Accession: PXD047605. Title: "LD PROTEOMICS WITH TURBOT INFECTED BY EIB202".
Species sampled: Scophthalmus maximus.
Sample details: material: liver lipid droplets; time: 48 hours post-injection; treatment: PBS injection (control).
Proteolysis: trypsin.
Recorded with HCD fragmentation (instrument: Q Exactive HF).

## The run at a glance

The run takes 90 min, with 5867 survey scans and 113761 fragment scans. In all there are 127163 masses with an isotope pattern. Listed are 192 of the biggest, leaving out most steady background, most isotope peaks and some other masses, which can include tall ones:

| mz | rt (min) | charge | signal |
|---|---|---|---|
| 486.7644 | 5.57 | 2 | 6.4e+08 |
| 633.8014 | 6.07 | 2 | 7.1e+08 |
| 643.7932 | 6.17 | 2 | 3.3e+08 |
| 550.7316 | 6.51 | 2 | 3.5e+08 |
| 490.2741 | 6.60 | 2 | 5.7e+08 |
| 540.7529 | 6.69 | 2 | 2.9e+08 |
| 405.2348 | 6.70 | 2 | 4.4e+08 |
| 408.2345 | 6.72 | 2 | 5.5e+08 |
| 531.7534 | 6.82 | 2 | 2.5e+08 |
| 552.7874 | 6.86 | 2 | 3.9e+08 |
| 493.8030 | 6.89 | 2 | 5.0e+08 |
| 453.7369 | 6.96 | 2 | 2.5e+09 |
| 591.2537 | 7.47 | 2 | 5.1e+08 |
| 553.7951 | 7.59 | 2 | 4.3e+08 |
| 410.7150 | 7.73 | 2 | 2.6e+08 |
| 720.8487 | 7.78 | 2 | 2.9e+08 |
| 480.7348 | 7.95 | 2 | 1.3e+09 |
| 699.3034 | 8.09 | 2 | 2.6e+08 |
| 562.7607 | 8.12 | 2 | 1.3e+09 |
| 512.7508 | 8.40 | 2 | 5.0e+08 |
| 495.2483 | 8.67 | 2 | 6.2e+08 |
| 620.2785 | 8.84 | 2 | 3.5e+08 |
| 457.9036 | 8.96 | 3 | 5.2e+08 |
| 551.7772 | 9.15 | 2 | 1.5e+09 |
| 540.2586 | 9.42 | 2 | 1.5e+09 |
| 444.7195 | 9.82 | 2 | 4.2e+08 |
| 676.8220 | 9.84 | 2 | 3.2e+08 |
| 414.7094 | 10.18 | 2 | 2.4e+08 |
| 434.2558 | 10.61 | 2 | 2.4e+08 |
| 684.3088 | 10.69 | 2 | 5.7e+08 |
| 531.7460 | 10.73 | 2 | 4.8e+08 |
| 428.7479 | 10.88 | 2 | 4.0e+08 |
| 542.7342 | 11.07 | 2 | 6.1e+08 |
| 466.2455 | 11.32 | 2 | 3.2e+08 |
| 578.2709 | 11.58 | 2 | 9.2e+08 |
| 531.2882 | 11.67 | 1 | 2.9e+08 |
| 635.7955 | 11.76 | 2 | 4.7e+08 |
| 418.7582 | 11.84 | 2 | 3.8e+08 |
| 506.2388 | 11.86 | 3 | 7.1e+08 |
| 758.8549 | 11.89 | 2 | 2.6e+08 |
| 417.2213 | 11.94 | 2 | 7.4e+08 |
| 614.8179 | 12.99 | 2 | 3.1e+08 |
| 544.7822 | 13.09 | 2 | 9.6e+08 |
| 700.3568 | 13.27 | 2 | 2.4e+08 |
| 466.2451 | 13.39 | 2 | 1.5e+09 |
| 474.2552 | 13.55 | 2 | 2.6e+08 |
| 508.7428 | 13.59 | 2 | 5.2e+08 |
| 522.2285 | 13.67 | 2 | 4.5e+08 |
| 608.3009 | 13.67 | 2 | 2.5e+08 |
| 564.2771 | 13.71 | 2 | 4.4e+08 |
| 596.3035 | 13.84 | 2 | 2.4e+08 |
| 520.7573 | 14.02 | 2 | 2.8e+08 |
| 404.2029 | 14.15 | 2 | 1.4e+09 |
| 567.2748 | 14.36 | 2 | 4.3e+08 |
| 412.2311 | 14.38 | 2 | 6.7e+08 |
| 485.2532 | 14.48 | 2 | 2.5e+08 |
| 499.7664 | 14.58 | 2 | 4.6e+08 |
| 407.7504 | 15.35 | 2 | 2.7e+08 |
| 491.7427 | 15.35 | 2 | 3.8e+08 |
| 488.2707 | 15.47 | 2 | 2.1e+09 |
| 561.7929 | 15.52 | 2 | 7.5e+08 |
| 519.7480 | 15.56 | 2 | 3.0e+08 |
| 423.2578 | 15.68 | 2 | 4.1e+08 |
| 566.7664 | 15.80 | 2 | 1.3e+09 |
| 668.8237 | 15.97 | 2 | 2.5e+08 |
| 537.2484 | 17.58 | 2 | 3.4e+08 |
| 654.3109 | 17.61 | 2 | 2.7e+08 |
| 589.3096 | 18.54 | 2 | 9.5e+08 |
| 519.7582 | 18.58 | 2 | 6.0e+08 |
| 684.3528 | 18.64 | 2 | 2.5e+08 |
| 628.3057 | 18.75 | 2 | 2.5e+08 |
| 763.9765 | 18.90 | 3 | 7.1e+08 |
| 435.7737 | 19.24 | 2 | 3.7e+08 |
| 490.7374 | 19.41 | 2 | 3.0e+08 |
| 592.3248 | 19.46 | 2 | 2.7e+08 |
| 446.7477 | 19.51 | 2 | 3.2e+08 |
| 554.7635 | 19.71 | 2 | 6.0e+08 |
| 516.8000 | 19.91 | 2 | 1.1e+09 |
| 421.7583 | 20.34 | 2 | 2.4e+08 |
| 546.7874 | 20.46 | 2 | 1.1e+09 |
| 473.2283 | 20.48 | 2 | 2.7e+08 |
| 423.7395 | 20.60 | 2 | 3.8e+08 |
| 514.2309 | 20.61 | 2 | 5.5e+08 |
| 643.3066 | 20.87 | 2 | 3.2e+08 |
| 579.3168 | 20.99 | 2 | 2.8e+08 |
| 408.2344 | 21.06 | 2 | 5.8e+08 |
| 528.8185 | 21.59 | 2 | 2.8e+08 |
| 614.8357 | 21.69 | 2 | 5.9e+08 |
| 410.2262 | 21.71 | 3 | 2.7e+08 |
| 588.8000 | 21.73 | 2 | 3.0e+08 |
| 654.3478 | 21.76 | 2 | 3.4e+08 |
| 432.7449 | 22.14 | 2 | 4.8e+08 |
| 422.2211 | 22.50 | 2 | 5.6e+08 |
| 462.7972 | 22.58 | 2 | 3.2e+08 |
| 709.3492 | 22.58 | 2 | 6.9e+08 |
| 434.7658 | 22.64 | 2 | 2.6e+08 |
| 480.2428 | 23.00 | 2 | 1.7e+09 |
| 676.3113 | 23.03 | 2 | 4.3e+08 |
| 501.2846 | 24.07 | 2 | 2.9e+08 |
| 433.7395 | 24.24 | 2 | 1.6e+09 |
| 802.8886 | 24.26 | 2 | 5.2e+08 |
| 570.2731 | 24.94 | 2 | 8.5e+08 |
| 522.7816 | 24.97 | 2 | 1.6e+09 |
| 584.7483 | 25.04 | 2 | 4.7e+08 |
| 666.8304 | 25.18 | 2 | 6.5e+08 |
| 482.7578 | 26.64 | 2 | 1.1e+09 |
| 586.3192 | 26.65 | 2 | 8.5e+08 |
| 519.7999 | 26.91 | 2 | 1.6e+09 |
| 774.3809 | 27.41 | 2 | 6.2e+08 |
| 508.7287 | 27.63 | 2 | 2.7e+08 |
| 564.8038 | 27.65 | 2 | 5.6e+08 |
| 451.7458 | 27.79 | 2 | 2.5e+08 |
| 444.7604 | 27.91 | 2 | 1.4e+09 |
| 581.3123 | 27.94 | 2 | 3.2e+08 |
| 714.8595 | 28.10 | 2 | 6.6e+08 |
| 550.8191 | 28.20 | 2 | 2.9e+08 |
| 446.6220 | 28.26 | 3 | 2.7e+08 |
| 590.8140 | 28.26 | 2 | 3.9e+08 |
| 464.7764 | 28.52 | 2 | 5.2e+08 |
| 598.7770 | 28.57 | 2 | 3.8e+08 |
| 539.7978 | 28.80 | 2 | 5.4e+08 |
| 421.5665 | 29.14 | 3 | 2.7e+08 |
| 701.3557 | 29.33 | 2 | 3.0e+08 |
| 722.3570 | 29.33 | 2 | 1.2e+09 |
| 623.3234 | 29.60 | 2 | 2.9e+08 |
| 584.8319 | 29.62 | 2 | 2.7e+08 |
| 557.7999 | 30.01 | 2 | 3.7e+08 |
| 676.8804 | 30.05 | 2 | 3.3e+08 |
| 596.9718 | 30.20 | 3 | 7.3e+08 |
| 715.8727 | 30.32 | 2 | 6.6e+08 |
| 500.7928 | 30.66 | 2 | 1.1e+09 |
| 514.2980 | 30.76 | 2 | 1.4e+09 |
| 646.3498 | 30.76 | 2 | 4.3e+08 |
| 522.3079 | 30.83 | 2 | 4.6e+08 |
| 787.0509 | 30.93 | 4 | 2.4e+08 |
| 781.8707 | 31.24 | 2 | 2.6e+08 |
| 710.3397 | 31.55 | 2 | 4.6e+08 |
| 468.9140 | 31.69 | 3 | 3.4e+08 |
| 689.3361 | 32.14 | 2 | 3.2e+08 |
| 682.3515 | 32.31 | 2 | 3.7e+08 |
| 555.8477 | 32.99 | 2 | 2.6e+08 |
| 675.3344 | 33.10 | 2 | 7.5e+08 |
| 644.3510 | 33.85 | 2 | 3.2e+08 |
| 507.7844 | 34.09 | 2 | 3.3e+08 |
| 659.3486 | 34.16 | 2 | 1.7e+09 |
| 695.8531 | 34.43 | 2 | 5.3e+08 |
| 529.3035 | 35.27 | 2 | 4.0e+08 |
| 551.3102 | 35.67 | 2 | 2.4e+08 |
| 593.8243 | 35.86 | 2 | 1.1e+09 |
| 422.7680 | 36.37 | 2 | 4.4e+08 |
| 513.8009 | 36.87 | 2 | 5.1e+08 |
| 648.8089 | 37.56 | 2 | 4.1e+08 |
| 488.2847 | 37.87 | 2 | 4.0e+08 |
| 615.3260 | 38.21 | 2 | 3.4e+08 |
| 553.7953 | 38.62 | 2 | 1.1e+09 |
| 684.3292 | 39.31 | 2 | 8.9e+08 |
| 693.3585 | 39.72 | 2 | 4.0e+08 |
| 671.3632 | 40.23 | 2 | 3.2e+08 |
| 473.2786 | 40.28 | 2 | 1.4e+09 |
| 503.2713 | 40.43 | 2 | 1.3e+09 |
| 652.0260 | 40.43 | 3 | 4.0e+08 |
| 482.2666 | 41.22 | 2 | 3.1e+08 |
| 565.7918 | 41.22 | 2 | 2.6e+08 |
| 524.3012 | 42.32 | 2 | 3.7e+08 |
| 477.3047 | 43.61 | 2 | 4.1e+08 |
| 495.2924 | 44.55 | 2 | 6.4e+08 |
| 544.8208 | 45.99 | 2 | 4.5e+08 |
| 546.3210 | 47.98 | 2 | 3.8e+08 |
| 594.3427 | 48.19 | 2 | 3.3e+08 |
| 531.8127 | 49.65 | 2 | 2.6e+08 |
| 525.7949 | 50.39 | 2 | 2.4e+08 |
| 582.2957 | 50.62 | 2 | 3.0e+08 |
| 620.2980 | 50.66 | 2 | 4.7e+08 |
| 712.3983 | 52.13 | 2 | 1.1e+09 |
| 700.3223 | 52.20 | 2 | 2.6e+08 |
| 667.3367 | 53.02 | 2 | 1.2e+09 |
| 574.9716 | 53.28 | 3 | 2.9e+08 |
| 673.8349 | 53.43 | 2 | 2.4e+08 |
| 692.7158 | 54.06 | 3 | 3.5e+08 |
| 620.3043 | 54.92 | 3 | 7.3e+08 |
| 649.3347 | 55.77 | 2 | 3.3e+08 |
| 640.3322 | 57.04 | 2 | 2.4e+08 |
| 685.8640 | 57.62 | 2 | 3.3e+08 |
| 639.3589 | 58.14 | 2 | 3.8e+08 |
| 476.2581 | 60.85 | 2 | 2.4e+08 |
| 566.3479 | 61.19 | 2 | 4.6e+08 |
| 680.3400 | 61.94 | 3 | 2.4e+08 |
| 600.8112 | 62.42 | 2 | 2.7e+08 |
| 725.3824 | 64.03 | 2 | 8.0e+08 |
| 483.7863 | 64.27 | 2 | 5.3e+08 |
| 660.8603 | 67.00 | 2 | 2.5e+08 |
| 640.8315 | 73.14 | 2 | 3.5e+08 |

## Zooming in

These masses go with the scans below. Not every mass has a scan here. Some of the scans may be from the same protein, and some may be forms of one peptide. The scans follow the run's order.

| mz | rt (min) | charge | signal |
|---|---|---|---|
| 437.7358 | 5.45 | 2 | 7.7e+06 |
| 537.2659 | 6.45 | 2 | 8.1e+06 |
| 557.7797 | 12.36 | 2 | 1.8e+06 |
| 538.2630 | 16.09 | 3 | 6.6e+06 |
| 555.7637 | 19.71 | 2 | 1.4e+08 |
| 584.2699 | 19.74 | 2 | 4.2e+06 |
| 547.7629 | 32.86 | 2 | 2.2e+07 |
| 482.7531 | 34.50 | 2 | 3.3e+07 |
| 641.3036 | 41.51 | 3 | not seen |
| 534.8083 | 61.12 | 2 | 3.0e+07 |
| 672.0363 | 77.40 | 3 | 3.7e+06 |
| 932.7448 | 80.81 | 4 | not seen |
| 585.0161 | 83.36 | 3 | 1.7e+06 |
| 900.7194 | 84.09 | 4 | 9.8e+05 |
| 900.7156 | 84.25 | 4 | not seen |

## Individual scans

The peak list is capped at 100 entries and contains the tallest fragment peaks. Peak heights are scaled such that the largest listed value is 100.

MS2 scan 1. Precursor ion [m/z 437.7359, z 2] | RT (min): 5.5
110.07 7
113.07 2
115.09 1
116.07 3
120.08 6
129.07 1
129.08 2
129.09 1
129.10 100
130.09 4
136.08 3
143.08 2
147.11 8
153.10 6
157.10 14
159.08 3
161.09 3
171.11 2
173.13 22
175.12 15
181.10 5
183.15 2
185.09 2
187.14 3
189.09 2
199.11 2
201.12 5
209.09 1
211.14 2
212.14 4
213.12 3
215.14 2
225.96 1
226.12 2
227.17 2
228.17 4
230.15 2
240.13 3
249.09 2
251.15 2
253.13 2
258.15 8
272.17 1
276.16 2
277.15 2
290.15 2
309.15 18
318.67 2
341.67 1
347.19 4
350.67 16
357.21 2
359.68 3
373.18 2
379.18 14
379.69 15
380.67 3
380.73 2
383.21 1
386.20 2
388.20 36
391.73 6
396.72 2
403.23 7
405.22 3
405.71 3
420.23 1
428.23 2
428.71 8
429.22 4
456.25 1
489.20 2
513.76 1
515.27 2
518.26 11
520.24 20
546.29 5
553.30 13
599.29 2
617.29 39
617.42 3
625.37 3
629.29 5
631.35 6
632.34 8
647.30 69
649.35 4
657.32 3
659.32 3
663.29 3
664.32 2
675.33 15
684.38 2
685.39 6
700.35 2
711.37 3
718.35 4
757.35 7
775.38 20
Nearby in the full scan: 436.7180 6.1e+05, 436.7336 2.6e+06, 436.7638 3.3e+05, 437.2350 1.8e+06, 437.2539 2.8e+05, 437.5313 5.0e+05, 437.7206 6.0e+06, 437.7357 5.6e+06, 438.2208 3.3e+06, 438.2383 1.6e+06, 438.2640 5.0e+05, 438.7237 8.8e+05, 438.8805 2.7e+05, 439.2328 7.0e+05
Annotated peaks: 175.12 = y1 +R | 290.15 = y2 +D | 403.23 = y3 +L | 518.26 = y4 +D | 647.30 = y5 +E | 388.20 = y6 2+ +K | 228.17 = b2 +VK | 357.21 = b3 +E | 700.35 = b6 +DLD | 629.29 = y5-H2O | 379.69 = y6-NH3 2+ | 211.14 = b2-NH3 | 341.67 = b6-H2O 2+ | 429.22 = precursor-NH3 2+
First choice: VKEDLDR (90%)
Protein: 4-hydroxyphenylpyruvate dioxygenase (F2P81_008570, A0A6A4SSB7)

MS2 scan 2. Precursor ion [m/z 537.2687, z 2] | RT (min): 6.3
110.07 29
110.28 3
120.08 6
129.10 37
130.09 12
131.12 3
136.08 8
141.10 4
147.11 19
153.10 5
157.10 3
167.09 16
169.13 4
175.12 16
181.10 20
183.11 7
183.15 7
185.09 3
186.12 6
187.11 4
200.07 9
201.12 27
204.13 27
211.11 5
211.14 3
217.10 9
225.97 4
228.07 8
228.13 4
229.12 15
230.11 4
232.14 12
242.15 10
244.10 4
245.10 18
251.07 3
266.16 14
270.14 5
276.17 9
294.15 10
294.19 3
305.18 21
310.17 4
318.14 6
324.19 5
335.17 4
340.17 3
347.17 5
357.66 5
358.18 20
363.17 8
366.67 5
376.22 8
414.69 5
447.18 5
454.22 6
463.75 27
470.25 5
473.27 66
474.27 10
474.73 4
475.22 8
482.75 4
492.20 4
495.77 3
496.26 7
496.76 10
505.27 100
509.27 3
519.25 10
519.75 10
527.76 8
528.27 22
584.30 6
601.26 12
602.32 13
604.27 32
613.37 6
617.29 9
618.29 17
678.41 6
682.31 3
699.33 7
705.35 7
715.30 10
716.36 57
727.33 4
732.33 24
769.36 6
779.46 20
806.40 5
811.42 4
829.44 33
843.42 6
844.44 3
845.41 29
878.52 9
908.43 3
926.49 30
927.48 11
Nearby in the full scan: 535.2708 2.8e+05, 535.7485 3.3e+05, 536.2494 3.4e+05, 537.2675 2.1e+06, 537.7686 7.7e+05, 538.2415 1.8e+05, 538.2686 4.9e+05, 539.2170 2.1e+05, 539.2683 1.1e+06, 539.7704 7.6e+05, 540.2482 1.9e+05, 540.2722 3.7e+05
Annotated peaks: 147.11 = y1 +K | 204.13 = y2 +G | 305.18 = y3 +T | 376.22 = y4 +A | 473.27 = y5 +P | 602.32 = y6 +E | 716.36 = y7 +N | 829.44 = y8 +I | 926.49 = y9 +P | 463.75 = y9 2+ | 245.10 = b2 +M(+15.99)P | 358.18 = b3 +I | 601.26 = b5 +NE | 769.36 = b7 +PA | 129.10 = y1-H2O | 130.09 = y1-NH3 | 186.12 = y2-H2O | 187.11 = y2-NH3 | 228.13 = y5-H2O 2+ | 584.30 = y6-H2O | 699.33 = y7-NH3 | 181.10 = b2-CH4SO | 340.17 = b3-H2O | 806.40 = b8-CH4SO | 217.10 = a2 | 505.27 = precursor-CH4SO 2+ | 528.27 = precursor-H2O 2+ | 230.11 = int(ATG) | 270.14 = int(PAT)
First choice: M(+15.99)PINEPATGK (99%)
Protein: 4-hydroxyphenylpyruvate dioxygenase (F2P81_008570, A0A6A4SSB7)

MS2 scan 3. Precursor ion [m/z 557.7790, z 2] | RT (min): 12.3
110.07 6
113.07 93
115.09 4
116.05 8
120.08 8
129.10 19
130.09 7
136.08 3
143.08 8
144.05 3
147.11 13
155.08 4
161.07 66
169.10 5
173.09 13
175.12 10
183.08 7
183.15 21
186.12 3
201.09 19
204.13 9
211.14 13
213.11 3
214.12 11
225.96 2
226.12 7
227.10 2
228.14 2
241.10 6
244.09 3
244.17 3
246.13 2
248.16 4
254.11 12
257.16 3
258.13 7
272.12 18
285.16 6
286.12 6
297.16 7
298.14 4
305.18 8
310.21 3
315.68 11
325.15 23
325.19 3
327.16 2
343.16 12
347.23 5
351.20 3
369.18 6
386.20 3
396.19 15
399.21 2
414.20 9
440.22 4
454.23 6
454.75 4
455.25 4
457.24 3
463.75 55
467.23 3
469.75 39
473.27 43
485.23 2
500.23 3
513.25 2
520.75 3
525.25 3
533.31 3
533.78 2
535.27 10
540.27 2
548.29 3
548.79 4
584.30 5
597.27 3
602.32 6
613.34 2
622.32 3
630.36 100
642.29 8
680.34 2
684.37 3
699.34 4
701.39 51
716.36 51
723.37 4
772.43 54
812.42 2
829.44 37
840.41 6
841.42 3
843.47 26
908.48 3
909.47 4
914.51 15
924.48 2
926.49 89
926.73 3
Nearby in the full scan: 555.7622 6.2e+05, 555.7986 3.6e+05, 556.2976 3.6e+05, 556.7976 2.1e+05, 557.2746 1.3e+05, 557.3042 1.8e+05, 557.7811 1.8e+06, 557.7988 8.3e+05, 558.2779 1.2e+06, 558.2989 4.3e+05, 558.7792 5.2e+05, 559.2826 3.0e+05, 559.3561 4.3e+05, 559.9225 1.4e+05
Against scan 2, this peptide measures about 41.02 Da heavier. Recurring here: scan 2's y2, y3, y5, y6, y7, y8, y9 and y9 2+. Shifted by that mass: scan 2's b2 to 286.12, b3 to 399.21, b5 to 642.29.
Annotated peaks: 147.11 = y1 +K | 204.13 = y2 +G | 305.18 = y3 +T | 473.27 = y5 +PA | 602.32 = y6 +E | 716.36 = y7 +N | 829.44 = y8 +I | 926.49 = y9 +P | 463.75 = y9 2+ | 286.12 = b2 +(+57.02)-MP | 399.21 = b3 +I | 513.25 = b4 +N | 642.29 = b5 +E | 129.10 = y1-H2O | 130.09 = y1-NH3 | 186.12 = y2-H2O | 228.14 = y5-H2O 2+ | 584.30 = y6-H2O | 699.34 = y7-NH3 | 812.42 = y8-NH3 | 908.48 = y9-H2O | 909.47 = y9-NH3 | 454.75 = y9-H2O 2+ | 161.07 = a1 | 258.13 = a2 | 298.14 = int(EPA) | 325.19 = int(PIN) | 327.16 = int(PATG) | 454.23 = int(PINE) | 622.32 = int(PINEPA) | 455.25 = y9-H2O 2+ M+1
First choice: (+57.02)-MPINEPATGK (85%)
Protein: 4-hydroxyphenylpyruvate dioxygenase (F2P81_008570, A0A6A4SSB7)

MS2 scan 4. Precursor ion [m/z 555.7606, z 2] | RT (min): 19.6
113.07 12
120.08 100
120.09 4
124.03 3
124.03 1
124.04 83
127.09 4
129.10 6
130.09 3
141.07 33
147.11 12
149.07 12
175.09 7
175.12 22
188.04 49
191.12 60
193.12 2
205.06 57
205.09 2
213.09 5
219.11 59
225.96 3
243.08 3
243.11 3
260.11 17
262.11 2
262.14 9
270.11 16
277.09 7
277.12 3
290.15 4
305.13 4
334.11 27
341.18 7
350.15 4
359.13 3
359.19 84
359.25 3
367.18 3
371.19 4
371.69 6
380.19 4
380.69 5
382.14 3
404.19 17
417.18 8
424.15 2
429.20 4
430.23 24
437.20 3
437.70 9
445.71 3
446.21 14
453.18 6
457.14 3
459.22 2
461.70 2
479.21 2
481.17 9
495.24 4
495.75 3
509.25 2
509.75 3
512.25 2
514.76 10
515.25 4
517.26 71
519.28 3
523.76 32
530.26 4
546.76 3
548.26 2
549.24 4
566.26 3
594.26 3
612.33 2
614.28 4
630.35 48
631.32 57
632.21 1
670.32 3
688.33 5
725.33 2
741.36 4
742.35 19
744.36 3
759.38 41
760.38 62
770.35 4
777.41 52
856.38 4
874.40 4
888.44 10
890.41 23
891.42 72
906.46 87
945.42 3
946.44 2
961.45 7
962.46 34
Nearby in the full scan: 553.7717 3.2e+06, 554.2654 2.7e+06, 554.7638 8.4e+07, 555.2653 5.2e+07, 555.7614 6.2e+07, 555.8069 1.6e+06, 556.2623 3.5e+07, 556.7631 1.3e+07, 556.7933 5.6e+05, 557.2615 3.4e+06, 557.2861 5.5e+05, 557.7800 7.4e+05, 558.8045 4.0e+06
Annotated peaks: 147.11 = y1 +K | 262.14 = y2 +D | 359.19 = y3 +P | 430.23 = y4 +A | 517.26 = y5 +S | 630.35 = y6 +L | 777.41 = y7 +F | 906.46 = y8 +E | 205.06 = b2 +GM(+15.99) | 334.11 = b3 +E | 481.17 = b4 +F | 594.26 = b5 +L | 129.10 = y1-H2O | 130.09 = y1-NH3 | 341.18 = y3-H2O | 612.33 = y6-H2O | 888.44 = y8-H2O | 141.07 = b2-CH4SO | 270.11 = b3-CH4SO | 417.18 = b4-CH4SO | 530.26 = b5-CH4SO | 688.33 = b7-CH4SO | 453.18 = a4 | 566.26 = a5 | 523.76 = precursor-CH4SO 2+ | 213.09 = int(PD) | 277.09 = int(M(+15.99)E) | 277.12 = int(EF) | 424.15 = int(M(+15.99)EF) | 120.08 = imm F
First choice: GM(+15.99)EFLSAPDK (99%)
Protein: 4-hydroxyphenylpyruvate dioxygenase (F2P81_008570, A0A6A4SSB7)
Looks chimeric with: FAMQNLNDR, charge 2, m/z 554.76; its peaks: 175.12 = y1 | 219.11 = b2 | 290.15 = y2 | 350.15 = b3 | 404.19 = y3 | 631.32 = y5 | 759.38 = y6 | 890.41 = y7 | 961.45 = y8

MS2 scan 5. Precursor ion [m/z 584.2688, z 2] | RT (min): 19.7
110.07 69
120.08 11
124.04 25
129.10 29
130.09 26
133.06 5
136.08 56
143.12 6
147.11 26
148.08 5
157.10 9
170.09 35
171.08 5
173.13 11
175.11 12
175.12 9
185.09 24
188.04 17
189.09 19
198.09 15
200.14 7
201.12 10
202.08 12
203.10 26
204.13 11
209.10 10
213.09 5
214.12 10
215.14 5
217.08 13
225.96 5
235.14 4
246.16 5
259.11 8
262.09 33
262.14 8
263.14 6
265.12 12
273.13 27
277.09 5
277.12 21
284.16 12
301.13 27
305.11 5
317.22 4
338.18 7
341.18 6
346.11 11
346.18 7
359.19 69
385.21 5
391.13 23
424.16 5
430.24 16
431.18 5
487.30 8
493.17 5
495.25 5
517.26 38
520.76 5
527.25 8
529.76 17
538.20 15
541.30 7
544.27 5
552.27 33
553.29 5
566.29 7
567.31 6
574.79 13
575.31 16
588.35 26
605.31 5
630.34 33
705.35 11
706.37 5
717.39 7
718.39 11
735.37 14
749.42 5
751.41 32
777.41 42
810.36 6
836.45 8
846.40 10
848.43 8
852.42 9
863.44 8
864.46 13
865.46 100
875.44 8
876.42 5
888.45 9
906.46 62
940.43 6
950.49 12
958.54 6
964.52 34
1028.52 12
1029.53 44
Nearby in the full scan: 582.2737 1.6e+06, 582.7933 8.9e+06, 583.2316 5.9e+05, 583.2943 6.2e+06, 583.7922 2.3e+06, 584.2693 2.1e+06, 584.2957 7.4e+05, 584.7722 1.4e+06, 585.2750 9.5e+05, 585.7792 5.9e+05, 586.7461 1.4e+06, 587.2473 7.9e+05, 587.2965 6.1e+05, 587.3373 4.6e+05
Compared with scan 4, the neutral mass is about 57.02 Da heavier. Shared peaks include scan 4's y1, y2, y3, y5, y6, y7 and y8. Moved by the same mass: scan 4's b2 to 262.09, b3 to 391.13, b4 to 538.20.
Annotated peaks: 147.11 = y1 +K | 262.14 = y2 +D | 359.19 = y3 +P | 517.26 = y5 +SA | 630.34 = y6 +L | 777.41 = y7 +F | 906.46 = y8 +E | 527.25 = y9 2+ +M(+15.99) | 262.09 = b2 +(+57.02)-GM(+15.99) | 391.13 = b3 +E | 538.20 = b4 +F | 129.10 = y1-H2O | 130.09 = y1-NH3 | 341.18 = y3-H2O | 888.45 = y8-H2O | 495.25 = y9-CH4SO 2+ | 198.09 = b2-CH4SO | 552.27 = precursor-CH4SO 2+ | 424.16 = int(M(+15.99)EF) | 120.08 = imm F
First choice: (+57.02)-GM(+15.99)EFLSAPDK (90%)
Protein: 4-hydroxyphenylpyruvate dioxygenase (F2P81_008570, A0A6A4SSB7)

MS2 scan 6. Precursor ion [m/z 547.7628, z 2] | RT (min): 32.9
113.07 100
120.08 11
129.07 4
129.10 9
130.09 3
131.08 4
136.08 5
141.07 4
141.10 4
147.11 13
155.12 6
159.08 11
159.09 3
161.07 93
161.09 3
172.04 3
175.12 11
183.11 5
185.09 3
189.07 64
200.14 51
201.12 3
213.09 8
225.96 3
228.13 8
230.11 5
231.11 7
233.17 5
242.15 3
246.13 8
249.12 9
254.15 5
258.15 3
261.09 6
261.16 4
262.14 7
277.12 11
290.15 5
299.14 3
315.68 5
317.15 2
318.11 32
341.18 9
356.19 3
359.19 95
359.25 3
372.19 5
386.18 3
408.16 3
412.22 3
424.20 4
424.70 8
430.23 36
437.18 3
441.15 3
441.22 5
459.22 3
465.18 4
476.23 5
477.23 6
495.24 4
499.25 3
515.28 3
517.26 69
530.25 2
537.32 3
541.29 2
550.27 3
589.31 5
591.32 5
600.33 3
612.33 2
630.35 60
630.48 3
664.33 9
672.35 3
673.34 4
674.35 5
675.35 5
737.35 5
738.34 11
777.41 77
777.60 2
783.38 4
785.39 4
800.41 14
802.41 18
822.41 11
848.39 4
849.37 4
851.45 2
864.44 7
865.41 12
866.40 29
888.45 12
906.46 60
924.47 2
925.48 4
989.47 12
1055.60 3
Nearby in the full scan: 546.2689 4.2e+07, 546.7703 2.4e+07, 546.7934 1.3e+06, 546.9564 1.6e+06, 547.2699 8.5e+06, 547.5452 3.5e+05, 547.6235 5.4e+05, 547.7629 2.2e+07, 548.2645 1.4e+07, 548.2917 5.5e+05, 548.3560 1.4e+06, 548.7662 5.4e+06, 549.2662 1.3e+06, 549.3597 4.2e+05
Relative to scan 4, this peptide measures about 16.00 Da lighter. Shared peaks include scan 4's y1, y2, y3, y4, y5, y6, y7 and y8. Shifted by that mass: that scan's b2 to 189.07, b3 to 318.11, b4 to 465.18.
Annotated peaks: 147.11 = y1 +K | 262.14 = y2 +D | 359.19 = y3 +P | 430.23 = y4 +A | 517.26 = y5 +S | 630.35 = y6 +L | 315.68 = y6 2+ | 777.41 = y7 +F | 906.46 = y8 +E | 189.07 = b2 +GM | 318.11 = b3 +E | 465.18 = b4 +F | 129.10 = y1-H2O | 130.09 = y1-NH3 | 341.18 = y3-H2O | 412.22 = y4-H2O | 499.25 = y5-H2O | 888.45 = y8-H2O | 161.07 = a2 | 437.18 = a4 | 131.08 = int(SA-CO) | 141.07 = int(SA-H2O) | 159.08 = int(SA) | 183.11 = int(LS-H2O) | 185.09 = int(PD-CO) | 201.12 = int(LS) | 213.09 = int(PD) | 233.17 = int(FL-CO) | 249.12 = int(EF-CO) | 261.09 = int(ME) | 261.16 = int(FL) | 277.12 = int(EF) | 120.08 = imm F
First choice: GMEFLSAPDK (99%)
Protein: 4-hydroxyphenylpyruvate dioxygenase (F2P81_008570, A0A6A4SSB7)

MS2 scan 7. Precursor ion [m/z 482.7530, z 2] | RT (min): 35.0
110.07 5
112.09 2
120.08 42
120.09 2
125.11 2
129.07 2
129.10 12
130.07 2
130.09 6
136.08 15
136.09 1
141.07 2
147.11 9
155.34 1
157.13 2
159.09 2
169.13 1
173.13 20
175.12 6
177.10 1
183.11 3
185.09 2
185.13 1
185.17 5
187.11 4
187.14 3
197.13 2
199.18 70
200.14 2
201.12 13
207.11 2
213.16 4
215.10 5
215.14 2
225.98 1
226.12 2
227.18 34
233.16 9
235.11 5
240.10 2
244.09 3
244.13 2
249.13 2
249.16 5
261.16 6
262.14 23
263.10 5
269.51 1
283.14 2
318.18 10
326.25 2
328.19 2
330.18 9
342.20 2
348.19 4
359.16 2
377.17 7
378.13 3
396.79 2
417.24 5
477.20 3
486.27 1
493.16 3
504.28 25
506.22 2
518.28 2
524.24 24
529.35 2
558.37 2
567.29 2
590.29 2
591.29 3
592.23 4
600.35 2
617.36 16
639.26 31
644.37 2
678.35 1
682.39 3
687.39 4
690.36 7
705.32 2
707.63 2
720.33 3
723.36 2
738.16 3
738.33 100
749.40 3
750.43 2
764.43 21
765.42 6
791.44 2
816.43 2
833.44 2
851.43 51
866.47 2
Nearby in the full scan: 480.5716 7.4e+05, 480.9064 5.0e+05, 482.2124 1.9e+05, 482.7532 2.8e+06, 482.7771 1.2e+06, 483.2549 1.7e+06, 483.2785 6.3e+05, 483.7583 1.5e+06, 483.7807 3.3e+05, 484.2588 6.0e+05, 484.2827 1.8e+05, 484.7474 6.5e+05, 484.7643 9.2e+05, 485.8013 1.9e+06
Annotated peaks: 147.11 = y1 +K | 262.14 = y2 +D | 377.17 = y3 +D | 524.24 = y4 +F | 639.26 = y5 +D | 738.33 = y6 +V | 227.18 = b2 +IL | 129.10 = y1-H2O | 130.09 = y1-NH3 | 244.13 = y2-H2O | 359.16 = y3-H2O | 506.22 = y4-H2O | 199.18 = a2 | 185.17 = int(LV-CO) | 187.11 = int(VD-CO) | 213.16 = int(LV) | 215.10 = int(VD) | 235.11 = int(DF-CO) | 263.10 = int(DF) | 328.19 = int(LVD) | 378.13 = int(DFD) | 477.20 = int(VDFD) | 493.16 = int(DFDD) | 120.08 = imm F
First choice: ILVDFDDK (99%)
Protein: 4-hydroxyphenylpyruvate dioxygenase (F2P81_008570, A0A6A4SSB7)
Looks chimeric with: LSFISVGNK, charge 2, m/z 482.78; its peaks: 201.12 = b2 | 261.16 = y2 | 318.18 = y3 | 348.19 = b3 | 417.24 = y4 | 504.28 = y5 | 617.36 = y6 | 764.43 = y7

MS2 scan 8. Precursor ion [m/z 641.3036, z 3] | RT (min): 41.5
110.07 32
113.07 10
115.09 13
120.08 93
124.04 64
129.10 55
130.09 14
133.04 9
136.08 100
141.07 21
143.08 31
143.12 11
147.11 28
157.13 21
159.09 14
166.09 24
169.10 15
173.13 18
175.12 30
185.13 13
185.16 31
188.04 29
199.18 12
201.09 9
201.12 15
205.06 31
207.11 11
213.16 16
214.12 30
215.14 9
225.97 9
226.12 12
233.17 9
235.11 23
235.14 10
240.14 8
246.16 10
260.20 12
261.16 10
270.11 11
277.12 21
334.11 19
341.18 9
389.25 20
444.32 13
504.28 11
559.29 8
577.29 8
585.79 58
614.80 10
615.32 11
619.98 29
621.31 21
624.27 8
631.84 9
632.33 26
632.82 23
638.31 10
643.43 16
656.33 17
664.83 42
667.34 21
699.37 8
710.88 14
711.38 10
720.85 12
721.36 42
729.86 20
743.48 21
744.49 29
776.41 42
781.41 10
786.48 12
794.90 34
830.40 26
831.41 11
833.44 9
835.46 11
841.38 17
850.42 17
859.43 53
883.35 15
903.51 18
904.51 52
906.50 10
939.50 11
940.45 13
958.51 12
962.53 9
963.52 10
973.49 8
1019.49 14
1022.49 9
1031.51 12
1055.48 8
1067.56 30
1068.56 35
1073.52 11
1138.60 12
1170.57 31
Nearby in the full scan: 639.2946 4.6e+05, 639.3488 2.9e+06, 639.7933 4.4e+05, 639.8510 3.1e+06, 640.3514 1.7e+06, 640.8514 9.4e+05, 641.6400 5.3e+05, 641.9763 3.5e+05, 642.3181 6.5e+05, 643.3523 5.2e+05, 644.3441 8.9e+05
Relative to scan 4, this peptide measures about 811.38 Da heavier. Shared peaks include that scan's b2 and b3. Moved by the same mass: that scan's y1 to 958.51 (y7 here), y2 to 1073.52 (y8 here), y3 to 1170.57 (y9 here).
Annotated peaks: 175.12 = y1 +R | 389.25 = y3 +TL | 504.28 = y4 +D | 667.34 = y5 +Y | 830.40 = y6 +Y | 958.51 = y7 +K | 1073.52 = y8 +D | 1170.57 = y9 +P | 585.79 = y9 2+ | 621.31 = y10 2+ +A | 664.83 = y11 2+ +S | 721.36 = y12 2+ +L | 794.90 = y13 2+ +F | 859.43 = y14 2+ +E | 205.06 = b2 +GM(+15.99) | 334.11 = b3 +E | 577.29 = y9-NH3 2+ | 850.42 = y14-H2O 2+ | 141.07 = b2-CH4SO | 270.11 = b3-CH4SO | 619.98 = precursor-CH4SO 3+ | 341.18 = int(PDK) | 120.08 = imm F | 136.08 = imm Y
First choice: GM(+15.99)EFLSAPDKYYDTLR (99%)
Protein: 4-hydroxyphenylpyruvate dioxygenase (F2P81_008570, A0A6A4SSB7)

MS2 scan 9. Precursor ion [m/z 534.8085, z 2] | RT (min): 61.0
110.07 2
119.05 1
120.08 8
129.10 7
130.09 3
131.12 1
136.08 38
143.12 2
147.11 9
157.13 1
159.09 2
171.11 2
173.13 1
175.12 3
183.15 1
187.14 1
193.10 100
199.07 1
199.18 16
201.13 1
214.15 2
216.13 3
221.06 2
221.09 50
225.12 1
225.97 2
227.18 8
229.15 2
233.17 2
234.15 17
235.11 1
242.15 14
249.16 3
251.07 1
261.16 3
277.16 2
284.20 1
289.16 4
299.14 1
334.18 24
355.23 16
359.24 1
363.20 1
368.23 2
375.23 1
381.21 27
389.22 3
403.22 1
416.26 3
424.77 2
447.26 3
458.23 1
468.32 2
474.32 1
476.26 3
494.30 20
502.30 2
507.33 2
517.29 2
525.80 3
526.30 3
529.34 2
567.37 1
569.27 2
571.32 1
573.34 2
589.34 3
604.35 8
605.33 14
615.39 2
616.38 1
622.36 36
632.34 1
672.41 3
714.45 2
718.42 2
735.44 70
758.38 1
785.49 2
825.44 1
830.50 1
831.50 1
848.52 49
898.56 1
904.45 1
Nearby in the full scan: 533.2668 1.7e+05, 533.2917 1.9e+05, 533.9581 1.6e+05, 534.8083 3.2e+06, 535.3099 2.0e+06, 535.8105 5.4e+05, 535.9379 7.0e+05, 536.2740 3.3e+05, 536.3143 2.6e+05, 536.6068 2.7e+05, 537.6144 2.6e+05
Annotated peaks: 147.11 = y1 +K | 234.15 = y2 +S | 381.21 = y3 +F | 494.30 = y4 +I | 622.36 = y5 +Q | 735.44 = y6 +L | 368.23 = y6 2+ | 848.52 = y7 +L | 424.77 = y7 2+ | 221.09 = b2 +GY | 334.18 = b3 +L | 447.26 = b4 +L | 129.10 = y1-H2O | 130.09 = y1-NH3 | 216.13 = y2-H2O | 363.20 = y3-H2O | 604.35 = y5-H2O | 605.33 = y5-NH3 | 718.42 = y6-NH3 | 831.50 = y7-NH3 | 193.10 = a2 | 525.80 = precursor-H2O 2+ | 199.18 = int(LL-CO) | 214.15 = int(LQ-CO) | 227.18 = int(LL) | 233.17 = int(IF-CO) | 235.11 = int(FS) | 242.15 = int(LQ) | 249.16 = int(YL-CO) | 261.16 = int(IF) | 277.16 = int(YL) | 355.23 = int(LLQ) | 389.22 = int(QIF) | 468.32 = int(LLQI) | 502.30 = int(LQIF) | 120.08 = imm F | 136.08 = imm Y | 526.30 = precursor-H2O 2+ M+1
First choice: GYLLQIFSK (99%)
Protein: 4-hydroxyphenylpyruvate dioxygenase (F2P81_008570, A0A6A4SSB7)

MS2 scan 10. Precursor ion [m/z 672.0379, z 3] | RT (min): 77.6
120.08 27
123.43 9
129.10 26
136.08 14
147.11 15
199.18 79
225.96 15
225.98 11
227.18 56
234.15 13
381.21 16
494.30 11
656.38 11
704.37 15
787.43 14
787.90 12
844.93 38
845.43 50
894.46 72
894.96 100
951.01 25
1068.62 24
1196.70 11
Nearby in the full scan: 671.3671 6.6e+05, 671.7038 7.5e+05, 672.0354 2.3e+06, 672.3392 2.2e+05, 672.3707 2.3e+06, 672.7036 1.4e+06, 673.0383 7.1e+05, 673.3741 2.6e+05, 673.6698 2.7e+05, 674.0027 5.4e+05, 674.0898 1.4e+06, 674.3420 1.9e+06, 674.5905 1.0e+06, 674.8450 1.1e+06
Relative to scan 9, the neutral mass is about 945.49 Da heavier. The peaks in common include scan 9's y1, y2, y3 and y4.
Annotated peaks: 147.11 = y1 +K | 234.15 = y2 +S | 381.21 = y3 +F | 494.30 = y4 +I | 1068.62 = y9 | 1196.70 = y10 +K | 656.38 = y11 2+ +D | 787.43 = y13 2+ +FD | 844.93 = y14 2+ +D | 894.46 = y15 2+ +V | 951.01 = y16 2+ +L | 227.18 = b2 +IL | 129.10 = y1-H2O | 199.18 = a2 | 120.08 = imm F | 136.08 = imm Y | 845.43 = y14 2+ M+1 | 894.96 = y15 2+ M+1
First choice: ILVDFDDKGYLLQIFSK (99%)
Protein: 4-hydroxyphenylpyruvate dioxygenase (F2P81_008570, A0A6A4SSB7)

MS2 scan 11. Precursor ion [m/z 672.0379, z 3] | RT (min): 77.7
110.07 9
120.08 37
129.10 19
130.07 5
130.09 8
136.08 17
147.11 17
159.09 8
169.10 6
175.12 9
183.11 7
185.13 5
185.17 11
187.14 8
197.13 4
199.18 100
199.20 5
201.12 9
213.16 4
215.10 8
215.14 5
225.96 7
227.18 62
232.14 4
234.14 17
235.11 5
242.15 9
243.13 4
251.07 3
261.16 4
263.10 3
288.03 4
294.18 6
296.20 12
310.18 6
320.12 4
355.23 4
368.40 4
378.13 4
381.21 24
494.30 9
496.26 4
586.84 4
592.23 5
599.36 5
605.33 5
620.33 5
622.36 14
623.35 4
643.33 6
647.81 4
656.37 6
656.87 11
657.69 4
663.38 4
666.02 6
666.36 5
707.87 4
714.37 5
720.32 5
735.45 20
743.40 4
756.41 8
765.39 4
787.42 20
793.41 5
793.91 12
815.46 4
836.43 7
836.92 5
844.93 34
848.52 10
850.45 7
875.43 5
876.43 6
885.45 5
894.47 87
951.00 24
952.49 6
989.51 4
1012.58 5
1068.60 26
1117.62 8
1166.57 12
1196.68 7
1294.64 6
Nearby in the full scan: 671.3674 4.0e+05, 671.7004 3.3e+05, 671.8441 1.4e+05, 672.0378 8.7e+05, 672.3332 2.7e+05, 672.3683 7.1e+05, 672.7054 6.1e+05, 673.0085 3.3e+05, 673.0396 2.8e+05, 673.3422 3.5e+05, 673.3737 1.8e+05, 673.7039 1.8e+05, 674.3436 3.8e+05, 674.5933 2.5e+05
Same precursor as scan 10 and at about the same time. Recurring here: that scan's y3, y4, y9, y11 2+, y13 2+, y14 2+, y15 2+ and y16 2+.
Annotated peaks: 147.11 = y1 +K | 234.14 = y2 +S | 381.21 = y3 +F | 494.30 = y4 +I | 622.36 = y5 +Q | 735.45 = y6 +L | 848.52 = y7 +L | 1068.60 = y9 +GY | 656.37 = y11 2+ +DK | 787.42 = y13 2+ +FD | 844.93 = y14 2+ +D | 894.47 = y15 2+ +V | 951.00 = y16 2+ +L | 227.18 = b2 +IL | 1166.57 = b10 | 129.10 = y1-H2O | 130.09 = y1-NH3 | 605.33 = y5-NH3 | 836.43 = y14-NH3 2+ | 885.45 = y15-H2O 2+ | 199.18 = a2 | 666.36 = precursor-NH3 3+ | 185.17 = int(LV-CO) | 213.16 = int(LV) | 215.10 = int(VD) | 235.11 = int(FS) | 242.15 = int(LQ) | 263.10 = int(DF) | 355.23 = int(LLQ) | 378.13 = int(DFD) | 120.08 = imm F | 136.08 = imm Y
First choice: ILVDFDDKGYLLQIFSK (99%)
Protein: 4-hydroxyphenylpyruvate dioxygenase (F2P81_008570, A0A6A4SSB7)

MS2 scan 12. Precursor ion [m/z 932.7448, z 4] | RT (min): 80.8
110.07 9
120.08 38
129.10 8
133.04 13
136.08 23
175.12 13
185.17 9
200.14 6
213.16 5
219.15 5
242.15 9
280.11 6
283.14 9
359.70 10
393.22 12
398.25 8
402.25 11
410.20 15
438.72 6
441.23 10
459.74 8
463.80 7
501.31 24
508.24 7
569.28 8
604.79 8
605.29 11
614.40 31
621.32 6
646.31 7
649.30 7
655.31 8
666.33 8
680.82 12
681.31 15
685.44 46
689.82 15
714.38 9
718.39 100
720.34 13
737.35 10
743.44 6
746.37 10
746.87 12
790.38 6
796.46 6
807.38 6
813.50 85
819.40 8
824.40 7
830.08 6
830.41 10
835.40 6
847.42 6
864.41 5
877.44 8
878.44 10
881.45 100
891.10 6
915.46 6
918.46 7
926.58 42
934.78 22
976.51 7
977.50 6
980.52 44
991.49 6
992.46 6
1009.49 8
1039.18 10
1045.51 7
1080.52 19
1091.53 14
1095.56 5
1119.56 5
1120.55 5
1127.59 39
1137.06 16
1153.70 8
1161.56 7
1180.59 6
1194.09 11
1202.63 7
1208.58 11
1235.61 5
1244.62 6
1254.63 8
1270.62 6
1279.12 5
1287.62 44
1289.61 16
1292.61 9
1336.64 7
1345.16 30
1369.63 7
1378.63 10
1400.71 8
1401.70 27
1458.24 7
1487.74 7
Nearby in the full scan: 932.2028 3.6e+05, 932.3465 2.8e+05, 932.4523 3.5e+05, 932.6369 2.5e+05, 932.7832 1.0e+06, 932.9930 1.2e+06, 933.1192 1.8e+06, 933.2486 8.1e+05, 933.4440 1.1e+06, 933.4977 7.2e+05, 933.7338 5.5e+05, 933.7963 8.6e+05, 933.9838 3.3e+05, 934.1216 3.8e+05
Annotated peaks: 175.12 = y1 +R | 402.25 = y3 +NL | 501.31 = y4 +V | 614.40 = y5 +I | 685.44 = y6 +A | 813.50 = y7 +Q | 926.58 = y8 +I | 463.80 = y8 2+ | 1153.70 = y10 +NI | 714.38 = b6 | 877.44 = b7 +Y | 976.51 = b8 +V | 1091.53 = b9 +D | 1369.63 = b11 +YN(+0.98) | 1080.52 = b20 2+ | 1137.06 = b21 2+ +L | 1194.09 = b22 2+ +N | 1244.62 = b23 2+ +T | 830.08 = b23 3+ | 1345.16 = b25 2+ +SN | 1401.70 = b26 2+ +I | 934.78 = b26 3+ | 1458.24 = b27 2+ +I | 796.46 = y7-NH3 | 1235.61 = b23-H2O 2+ | 1279.12 = b24-H2O 2+ | 1336.64 = b25-NH3 2+ | 110.07 = imm H | 136.08 = imm Y | 830.41 = b23 3+ M+1
First choice: KSQIQEYVDYN(+0.98)GGAGVQHIALNTSNIIQAIVNLR (95%)
Protein: 4-hydroxyphenylpyruvate dioxygenase (F2P81_008570, A0A6A4SSB7)

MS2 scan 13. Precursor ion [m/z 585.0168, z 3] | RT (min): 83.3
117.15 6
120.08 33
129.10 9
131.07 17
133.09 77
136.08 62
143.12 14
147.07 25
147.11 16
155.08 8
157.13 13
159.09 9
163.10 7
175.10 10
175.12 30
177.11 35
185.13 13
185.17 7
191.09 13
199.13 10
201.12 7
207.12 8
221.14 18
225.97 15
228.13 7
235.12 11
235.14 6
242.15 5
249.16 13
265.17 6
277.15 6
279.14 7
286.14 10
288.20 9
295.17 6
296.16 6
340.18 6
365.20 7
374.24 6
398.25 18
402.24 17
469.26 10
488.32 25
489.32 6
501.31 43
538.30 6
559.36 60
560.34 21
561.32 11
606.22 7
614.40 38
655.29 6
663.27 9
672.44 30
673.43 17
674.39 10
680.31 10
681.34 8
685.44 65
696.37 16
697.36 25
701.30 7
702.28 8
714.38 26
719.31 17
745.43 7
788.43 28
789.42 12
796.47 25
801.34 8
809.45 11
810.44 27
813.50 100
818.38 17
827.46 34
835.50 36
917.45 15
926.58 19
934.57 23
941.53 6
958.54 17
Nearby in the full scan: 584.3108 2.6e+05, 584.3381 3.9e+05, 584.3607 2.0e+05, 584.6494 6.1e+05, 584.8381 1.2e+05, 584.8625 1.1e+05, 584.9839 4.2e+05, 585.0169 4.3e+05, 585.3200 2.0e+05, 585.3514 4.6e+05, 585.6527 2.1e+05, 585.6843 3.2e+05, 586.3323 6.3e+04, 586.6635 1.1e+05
Against scan 12, the neutral mass is about 1974.92 Da lighter. Shared peaks include scan 12's y1, y3, y4, y5, y6, y7 and y8.
Annotated peaks: 175.12 = y1 +R | 288.20 = y2 +L | 402.24 = y3 +N | 501.31 = y4 +V | 614.40 = y5 +I | 685.44 = y6 +A | 813.50 = y7 +Q | 926.58 = y8 +I | 185.13 = b2 +IA | 714.38 = b7 | 827.46 = b8 +I | 796.47 = y7-NH3 | 696.37 = b7-H2O | 697.36 = b7-NH3 | 809.45 = b8-H2O | 810.44 = b8-NH3 | 157.13 = a2
First choice: IALNTSNIIQAIVNLR (99%)
Protein: 4-hydroxyphenylpyruvate dioxygenase (F2P81_008570, A0A6A4SSB7)

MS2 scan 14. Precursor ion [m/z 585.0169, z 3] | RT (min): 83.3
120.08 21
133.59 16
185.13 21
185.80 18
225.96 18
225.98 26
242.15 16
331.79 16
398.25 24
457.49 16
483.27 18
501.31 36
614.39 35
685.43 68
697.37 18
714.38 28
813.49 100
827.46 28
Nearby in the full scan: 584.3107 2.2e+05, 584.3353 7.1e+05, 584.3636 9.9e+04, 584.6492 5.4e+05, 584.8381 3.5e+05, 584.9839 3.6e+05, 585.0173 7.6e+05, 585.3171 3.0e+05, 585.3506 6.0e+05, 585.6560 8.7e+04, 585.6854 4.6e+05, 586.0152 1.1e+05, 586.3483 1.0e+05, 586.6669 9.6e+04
Same precursor as scan 13 and at about the same time. Recurring here: that scan's b2, b7, b8, y4, y5, y6 and y7.
Annotated peaks: 501.31 = y4 | 614.39 = y5 +I | 685.43 = y6 +A | 813.49 = y7 +Q | 185.13 = b2 +IA | 714.38 = b7 | 827.46 = b8 +I | 242.15 = int(IQ)
First choice: IALNTSNIIQAIVNLR (90%)
Protein: 4-hydroxyphenylpyruvate dioxygenase (F2P81_008570, A0A6A4SSB7)

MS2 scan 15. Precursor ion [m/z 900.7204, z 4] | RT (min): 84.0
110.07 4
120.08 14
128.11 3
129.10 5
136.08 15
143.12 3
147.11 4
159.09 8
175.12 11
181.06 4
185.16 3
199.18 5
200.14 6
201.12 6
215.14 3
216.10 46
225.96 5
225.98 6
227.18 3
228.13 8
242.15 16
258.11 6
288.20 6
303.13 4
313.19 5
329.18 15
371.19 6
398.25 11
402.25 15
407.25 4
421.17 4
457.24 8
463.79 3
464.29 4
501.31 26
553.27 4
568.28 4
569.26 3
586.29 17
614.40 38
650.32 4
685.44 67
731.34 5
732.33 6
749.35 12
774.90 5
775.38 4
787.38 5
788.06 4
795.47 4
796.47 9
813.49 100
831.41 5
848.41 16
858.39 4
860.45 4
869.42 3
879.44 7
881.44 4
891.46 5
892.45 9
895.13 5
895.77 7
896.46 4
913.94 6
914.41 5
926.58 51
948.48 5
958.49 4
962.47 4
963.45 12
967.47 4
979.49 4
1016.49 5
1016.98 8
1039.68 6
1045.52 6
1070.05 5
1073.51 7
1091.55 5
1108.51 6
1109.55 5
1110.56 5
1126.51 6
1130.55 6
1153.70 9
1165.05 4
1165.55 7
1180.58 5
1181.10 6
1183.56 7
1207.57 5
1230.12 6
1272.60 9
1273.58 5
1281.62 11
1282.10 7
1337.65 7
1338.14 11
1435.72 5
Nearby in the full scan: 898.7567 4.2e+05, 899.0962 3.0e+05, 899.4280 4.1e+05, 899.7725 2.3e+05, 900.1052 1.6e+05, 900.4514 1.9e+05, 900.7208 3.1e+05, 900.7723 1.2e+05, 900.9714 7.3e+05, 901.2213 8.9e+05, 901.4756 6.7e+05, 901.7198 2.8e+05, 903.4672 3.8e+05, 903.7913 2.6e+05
Compared with scan 12, this peptide measures about 128.10 Da lighter. Shared peaks include scan 12's y3, y4, y5, y6, y7, y8, y8 2+ and y10. Shifted by that mass, divided by the ion's charge: scan 12's b6 to 586.29 (b5 here), b7 to 749.35 (b6 here), b8 to 848.41 (b7 here), b9 to 963.45 (b8 here), b20 2+ to 1016.49 (b19 2+ here).
Annotated peaks: 175.12 = y1 +R | 288.20 = y2 +L | 402.25 = y3 +N | 501.31 = y4 +V | 614.40 = y5 +I | 685.44 = y6 +A | 813.49 = y7 +Q | 407.25 = y7 2+ | 926.58 = y8 +I | 463.79 = y8 2+ | 1153.70 = y10 +NI | 216.10 = b2 +SQ | 329.18 = b3 +I | 457.24 = b4 +Q | 586.29 = b5 +E | 749.35 = b6 +Y | 848.41 = b7 +V | 963.45 = b8 +D | 1126.51 = b9 +Y | 1016.49 = b19 2+ | 1337.65 = b25 2+ | 796.47 = y7-NH3 | 568.28 = b5-H2O | 569.26 = b5-NH3 | 731.34 = b6-H2O | 732.33 = b6-NH3 | 1108.51 = b9-H2O | 1272.60 = b24-NH3 2+ | 896.46 = precursor-NH3 4+ | 199.18 = int(II-CO) | 200.14 = int(VQ-CO) | 227.18 = int(II) | 228.13 = int(VQ) | 242.15 = int(QI) | 258.11 = int(QE) | 303.13 = int(NTS) | 313.19 = int(IQA) | 371.19 = int(IQE) | 421.17 = int(QEY) | 110.07 = imm H | 136.08 = imm Y | 1016.98 = b19 2+ M+1
First choice: SQIQEYVDYN(+0.98)GGAGVQHIALNTSNIIQAIVNLR (55%) / SQIQEYVDYNGGAGVQHIALNTSNIIQAIVNLR as its M+1 isotope (20%) / SQIQEYVDYNGGAGVQHIALN(+0.98)TSNIIQAIVNLR (5%)
Protein: 4-hydroxyphenylpyruvate dioxygenase (F2P81_008570, A0A6A4SSB7)

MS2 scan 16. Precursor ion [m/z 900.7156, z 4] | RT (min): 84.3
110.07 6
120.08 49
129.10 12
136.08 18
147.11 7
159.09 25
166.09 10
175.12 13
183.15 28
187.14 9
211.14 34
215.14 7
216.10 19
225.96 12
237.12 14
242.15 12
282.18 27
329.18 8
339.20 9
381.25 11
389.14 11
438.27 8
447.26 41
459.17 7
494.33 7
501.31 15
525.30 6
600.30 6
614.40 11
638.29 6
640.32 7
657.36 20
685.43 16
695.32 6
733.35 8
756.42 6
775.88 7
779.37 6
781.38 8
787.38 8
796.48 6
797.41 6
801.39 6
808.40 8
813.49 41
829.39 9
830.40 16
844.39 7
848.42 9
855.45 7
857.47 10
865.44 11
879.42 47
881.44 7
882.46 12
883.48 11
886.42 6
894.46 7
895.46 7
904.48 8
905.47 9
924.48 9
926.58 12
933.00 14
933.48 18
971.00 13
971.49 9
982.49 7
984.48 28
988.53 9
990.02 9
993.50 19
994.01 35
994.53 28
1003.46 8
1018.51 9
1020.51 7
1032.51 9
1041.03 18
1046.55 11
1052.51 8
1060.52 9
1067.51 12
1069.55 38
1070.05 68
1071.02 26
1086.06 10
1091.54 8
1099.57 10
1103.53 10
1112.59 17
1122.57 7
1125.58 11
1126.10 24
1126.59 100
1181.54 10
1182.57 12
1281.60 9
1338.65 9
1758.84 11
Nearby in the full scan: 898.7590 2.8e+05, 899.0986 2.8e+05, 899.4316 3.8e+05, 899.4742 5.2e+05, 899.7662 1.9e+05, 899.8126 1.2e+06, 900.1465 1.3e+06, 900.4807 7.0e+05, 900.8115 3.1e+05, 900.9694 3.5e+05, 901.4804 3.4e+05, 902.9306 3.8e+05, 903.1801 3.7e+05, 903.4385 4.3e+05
Compared with scan 12, the neutral mass is about 128.12 Da lighter. Shared peaks include that scan's y1, y4, y5, y6, y7 and y8.
Annotated peaks: 175.12 = y1 +R | 501.31 = y4 +VNL | 614.40 = y5 +I | 685.43 = y6 +A | 813.49 = y7 +Q | 926.58 = y8 +I | 216.10 = b2 +SQ | 329.18 = b3 +I | 848.42 = b7 | 830.40 = b7-H2O | 110.07 = imm H | 136.08 = imm Y
First choice: SQIQEYVDYN(+0.98)GGAGVQHIALNTSNIIQAIVNLR (60%) / SQIQEYVDYNGGAGVQHIALN(+0.98)TSNIIQAIVNLR (10%) / SQIQEYVDYNGGAGVQHIALNTSN(+0.98)IIQAIVNLR (10%)
Protein: 4-hydroxyphenylpyruvate dioxygenase (F2P81_008570, A0A6A4SSB7)

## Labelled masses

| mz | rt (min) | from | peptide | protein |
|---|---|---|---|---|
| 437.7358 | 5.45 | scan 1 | VKEDLDR | 4-hydroxyphenylpyruvate dioxygenase (A0A6A4SSB7) |
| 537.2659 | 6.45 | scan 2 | M(+15.99)PINEPATGK | 4-hydroxyphenylpyruvate dioxygenase (A0A6A4SSB7) |
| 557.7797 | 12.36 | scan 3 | (+57.02)-MPINEPATGK | 4-hydroxyphenylpyruvate dioxygenase (A0A6A4SSB7) |
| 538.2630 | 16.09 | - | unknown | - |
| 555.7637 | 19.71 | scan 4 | GM(+15.99)EFLSAPDK | 4-hydroxyphenylpyruvate dioxygenase (A0A6A4SSB7) |
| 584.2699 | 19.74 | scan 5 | (+57.02)-GM(+15.99)EFLSAPDK | 4-hydroxyphenylpyruvate dioxygenase (A0A6A4SSB7) |
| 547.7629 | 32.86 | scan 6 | GMEFLSAPDK | 4-hydroxyphenylpyruvate dioxygenase (A0A6A4SSB7) |
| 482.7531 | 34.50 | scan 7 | ILVDFDDK | 4-hydroxyphenylpyruvate dioxygenase (A0A6A4SSB7) |
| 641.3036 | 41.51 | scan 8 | GM(+15.99)EFLSAPDKYYDTLR | 4-hydroxyphenylpyruvate dioxygenase (A0A6A4SSB7) |
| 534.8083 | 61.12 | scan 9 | GYLLQIFSK | 4-hydroxyphenylpyruvate dioxygenase (A0A6A4SSB7) |
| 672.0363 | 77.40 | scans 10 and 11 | ILVDFDDKGYLLQIFSK | 4-hydroxyphenylpyruvate dioxygenase (A0A6A4SSB7) |
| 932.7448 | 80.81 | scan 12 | KSQIQEYVDYN(+0.98)GGAGVQHIALNTSNIIQAIVNLR | 4-hydroxyphenylpyruvate dioxygenase (A0A6A4SSB7) |
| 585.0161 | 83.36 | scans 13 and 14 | IALNTSNIIQAIVNLR | 4-hydroxyphenylpyruvate dioxygenase (A0A6A4SSB7) |
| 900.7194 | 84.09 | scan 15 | SQIQEYVDYN(+0.98)GGAGVQHIALNTSNIIQAIVNLR (uncertain) | 4-hydroxyphenylpyruvate dioxygenase (A0A6A4SSB7) |
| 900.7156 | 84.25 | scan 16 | SQIQEYVDYN(+0.98)GGAGVQHIALNTSNIIQAIVNLR (uncertain) | 4-hydroxyphenylpyruvate dioxygenase (A0A6A4SSB7) |

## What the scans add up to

- Scans 1, 2, 3, 4, 5, 6, 7, 8, 9, 10, 11, 12, 13, 14, 15 and 16: 10 peptides of 4-hydroxyphenylpyruvate dioxygenase (F2P81_008570, A0A6A4SSB7). These scans cover residues 267-276, 278-311, 314-329, 339-345 and 351-367 of its 423 residues.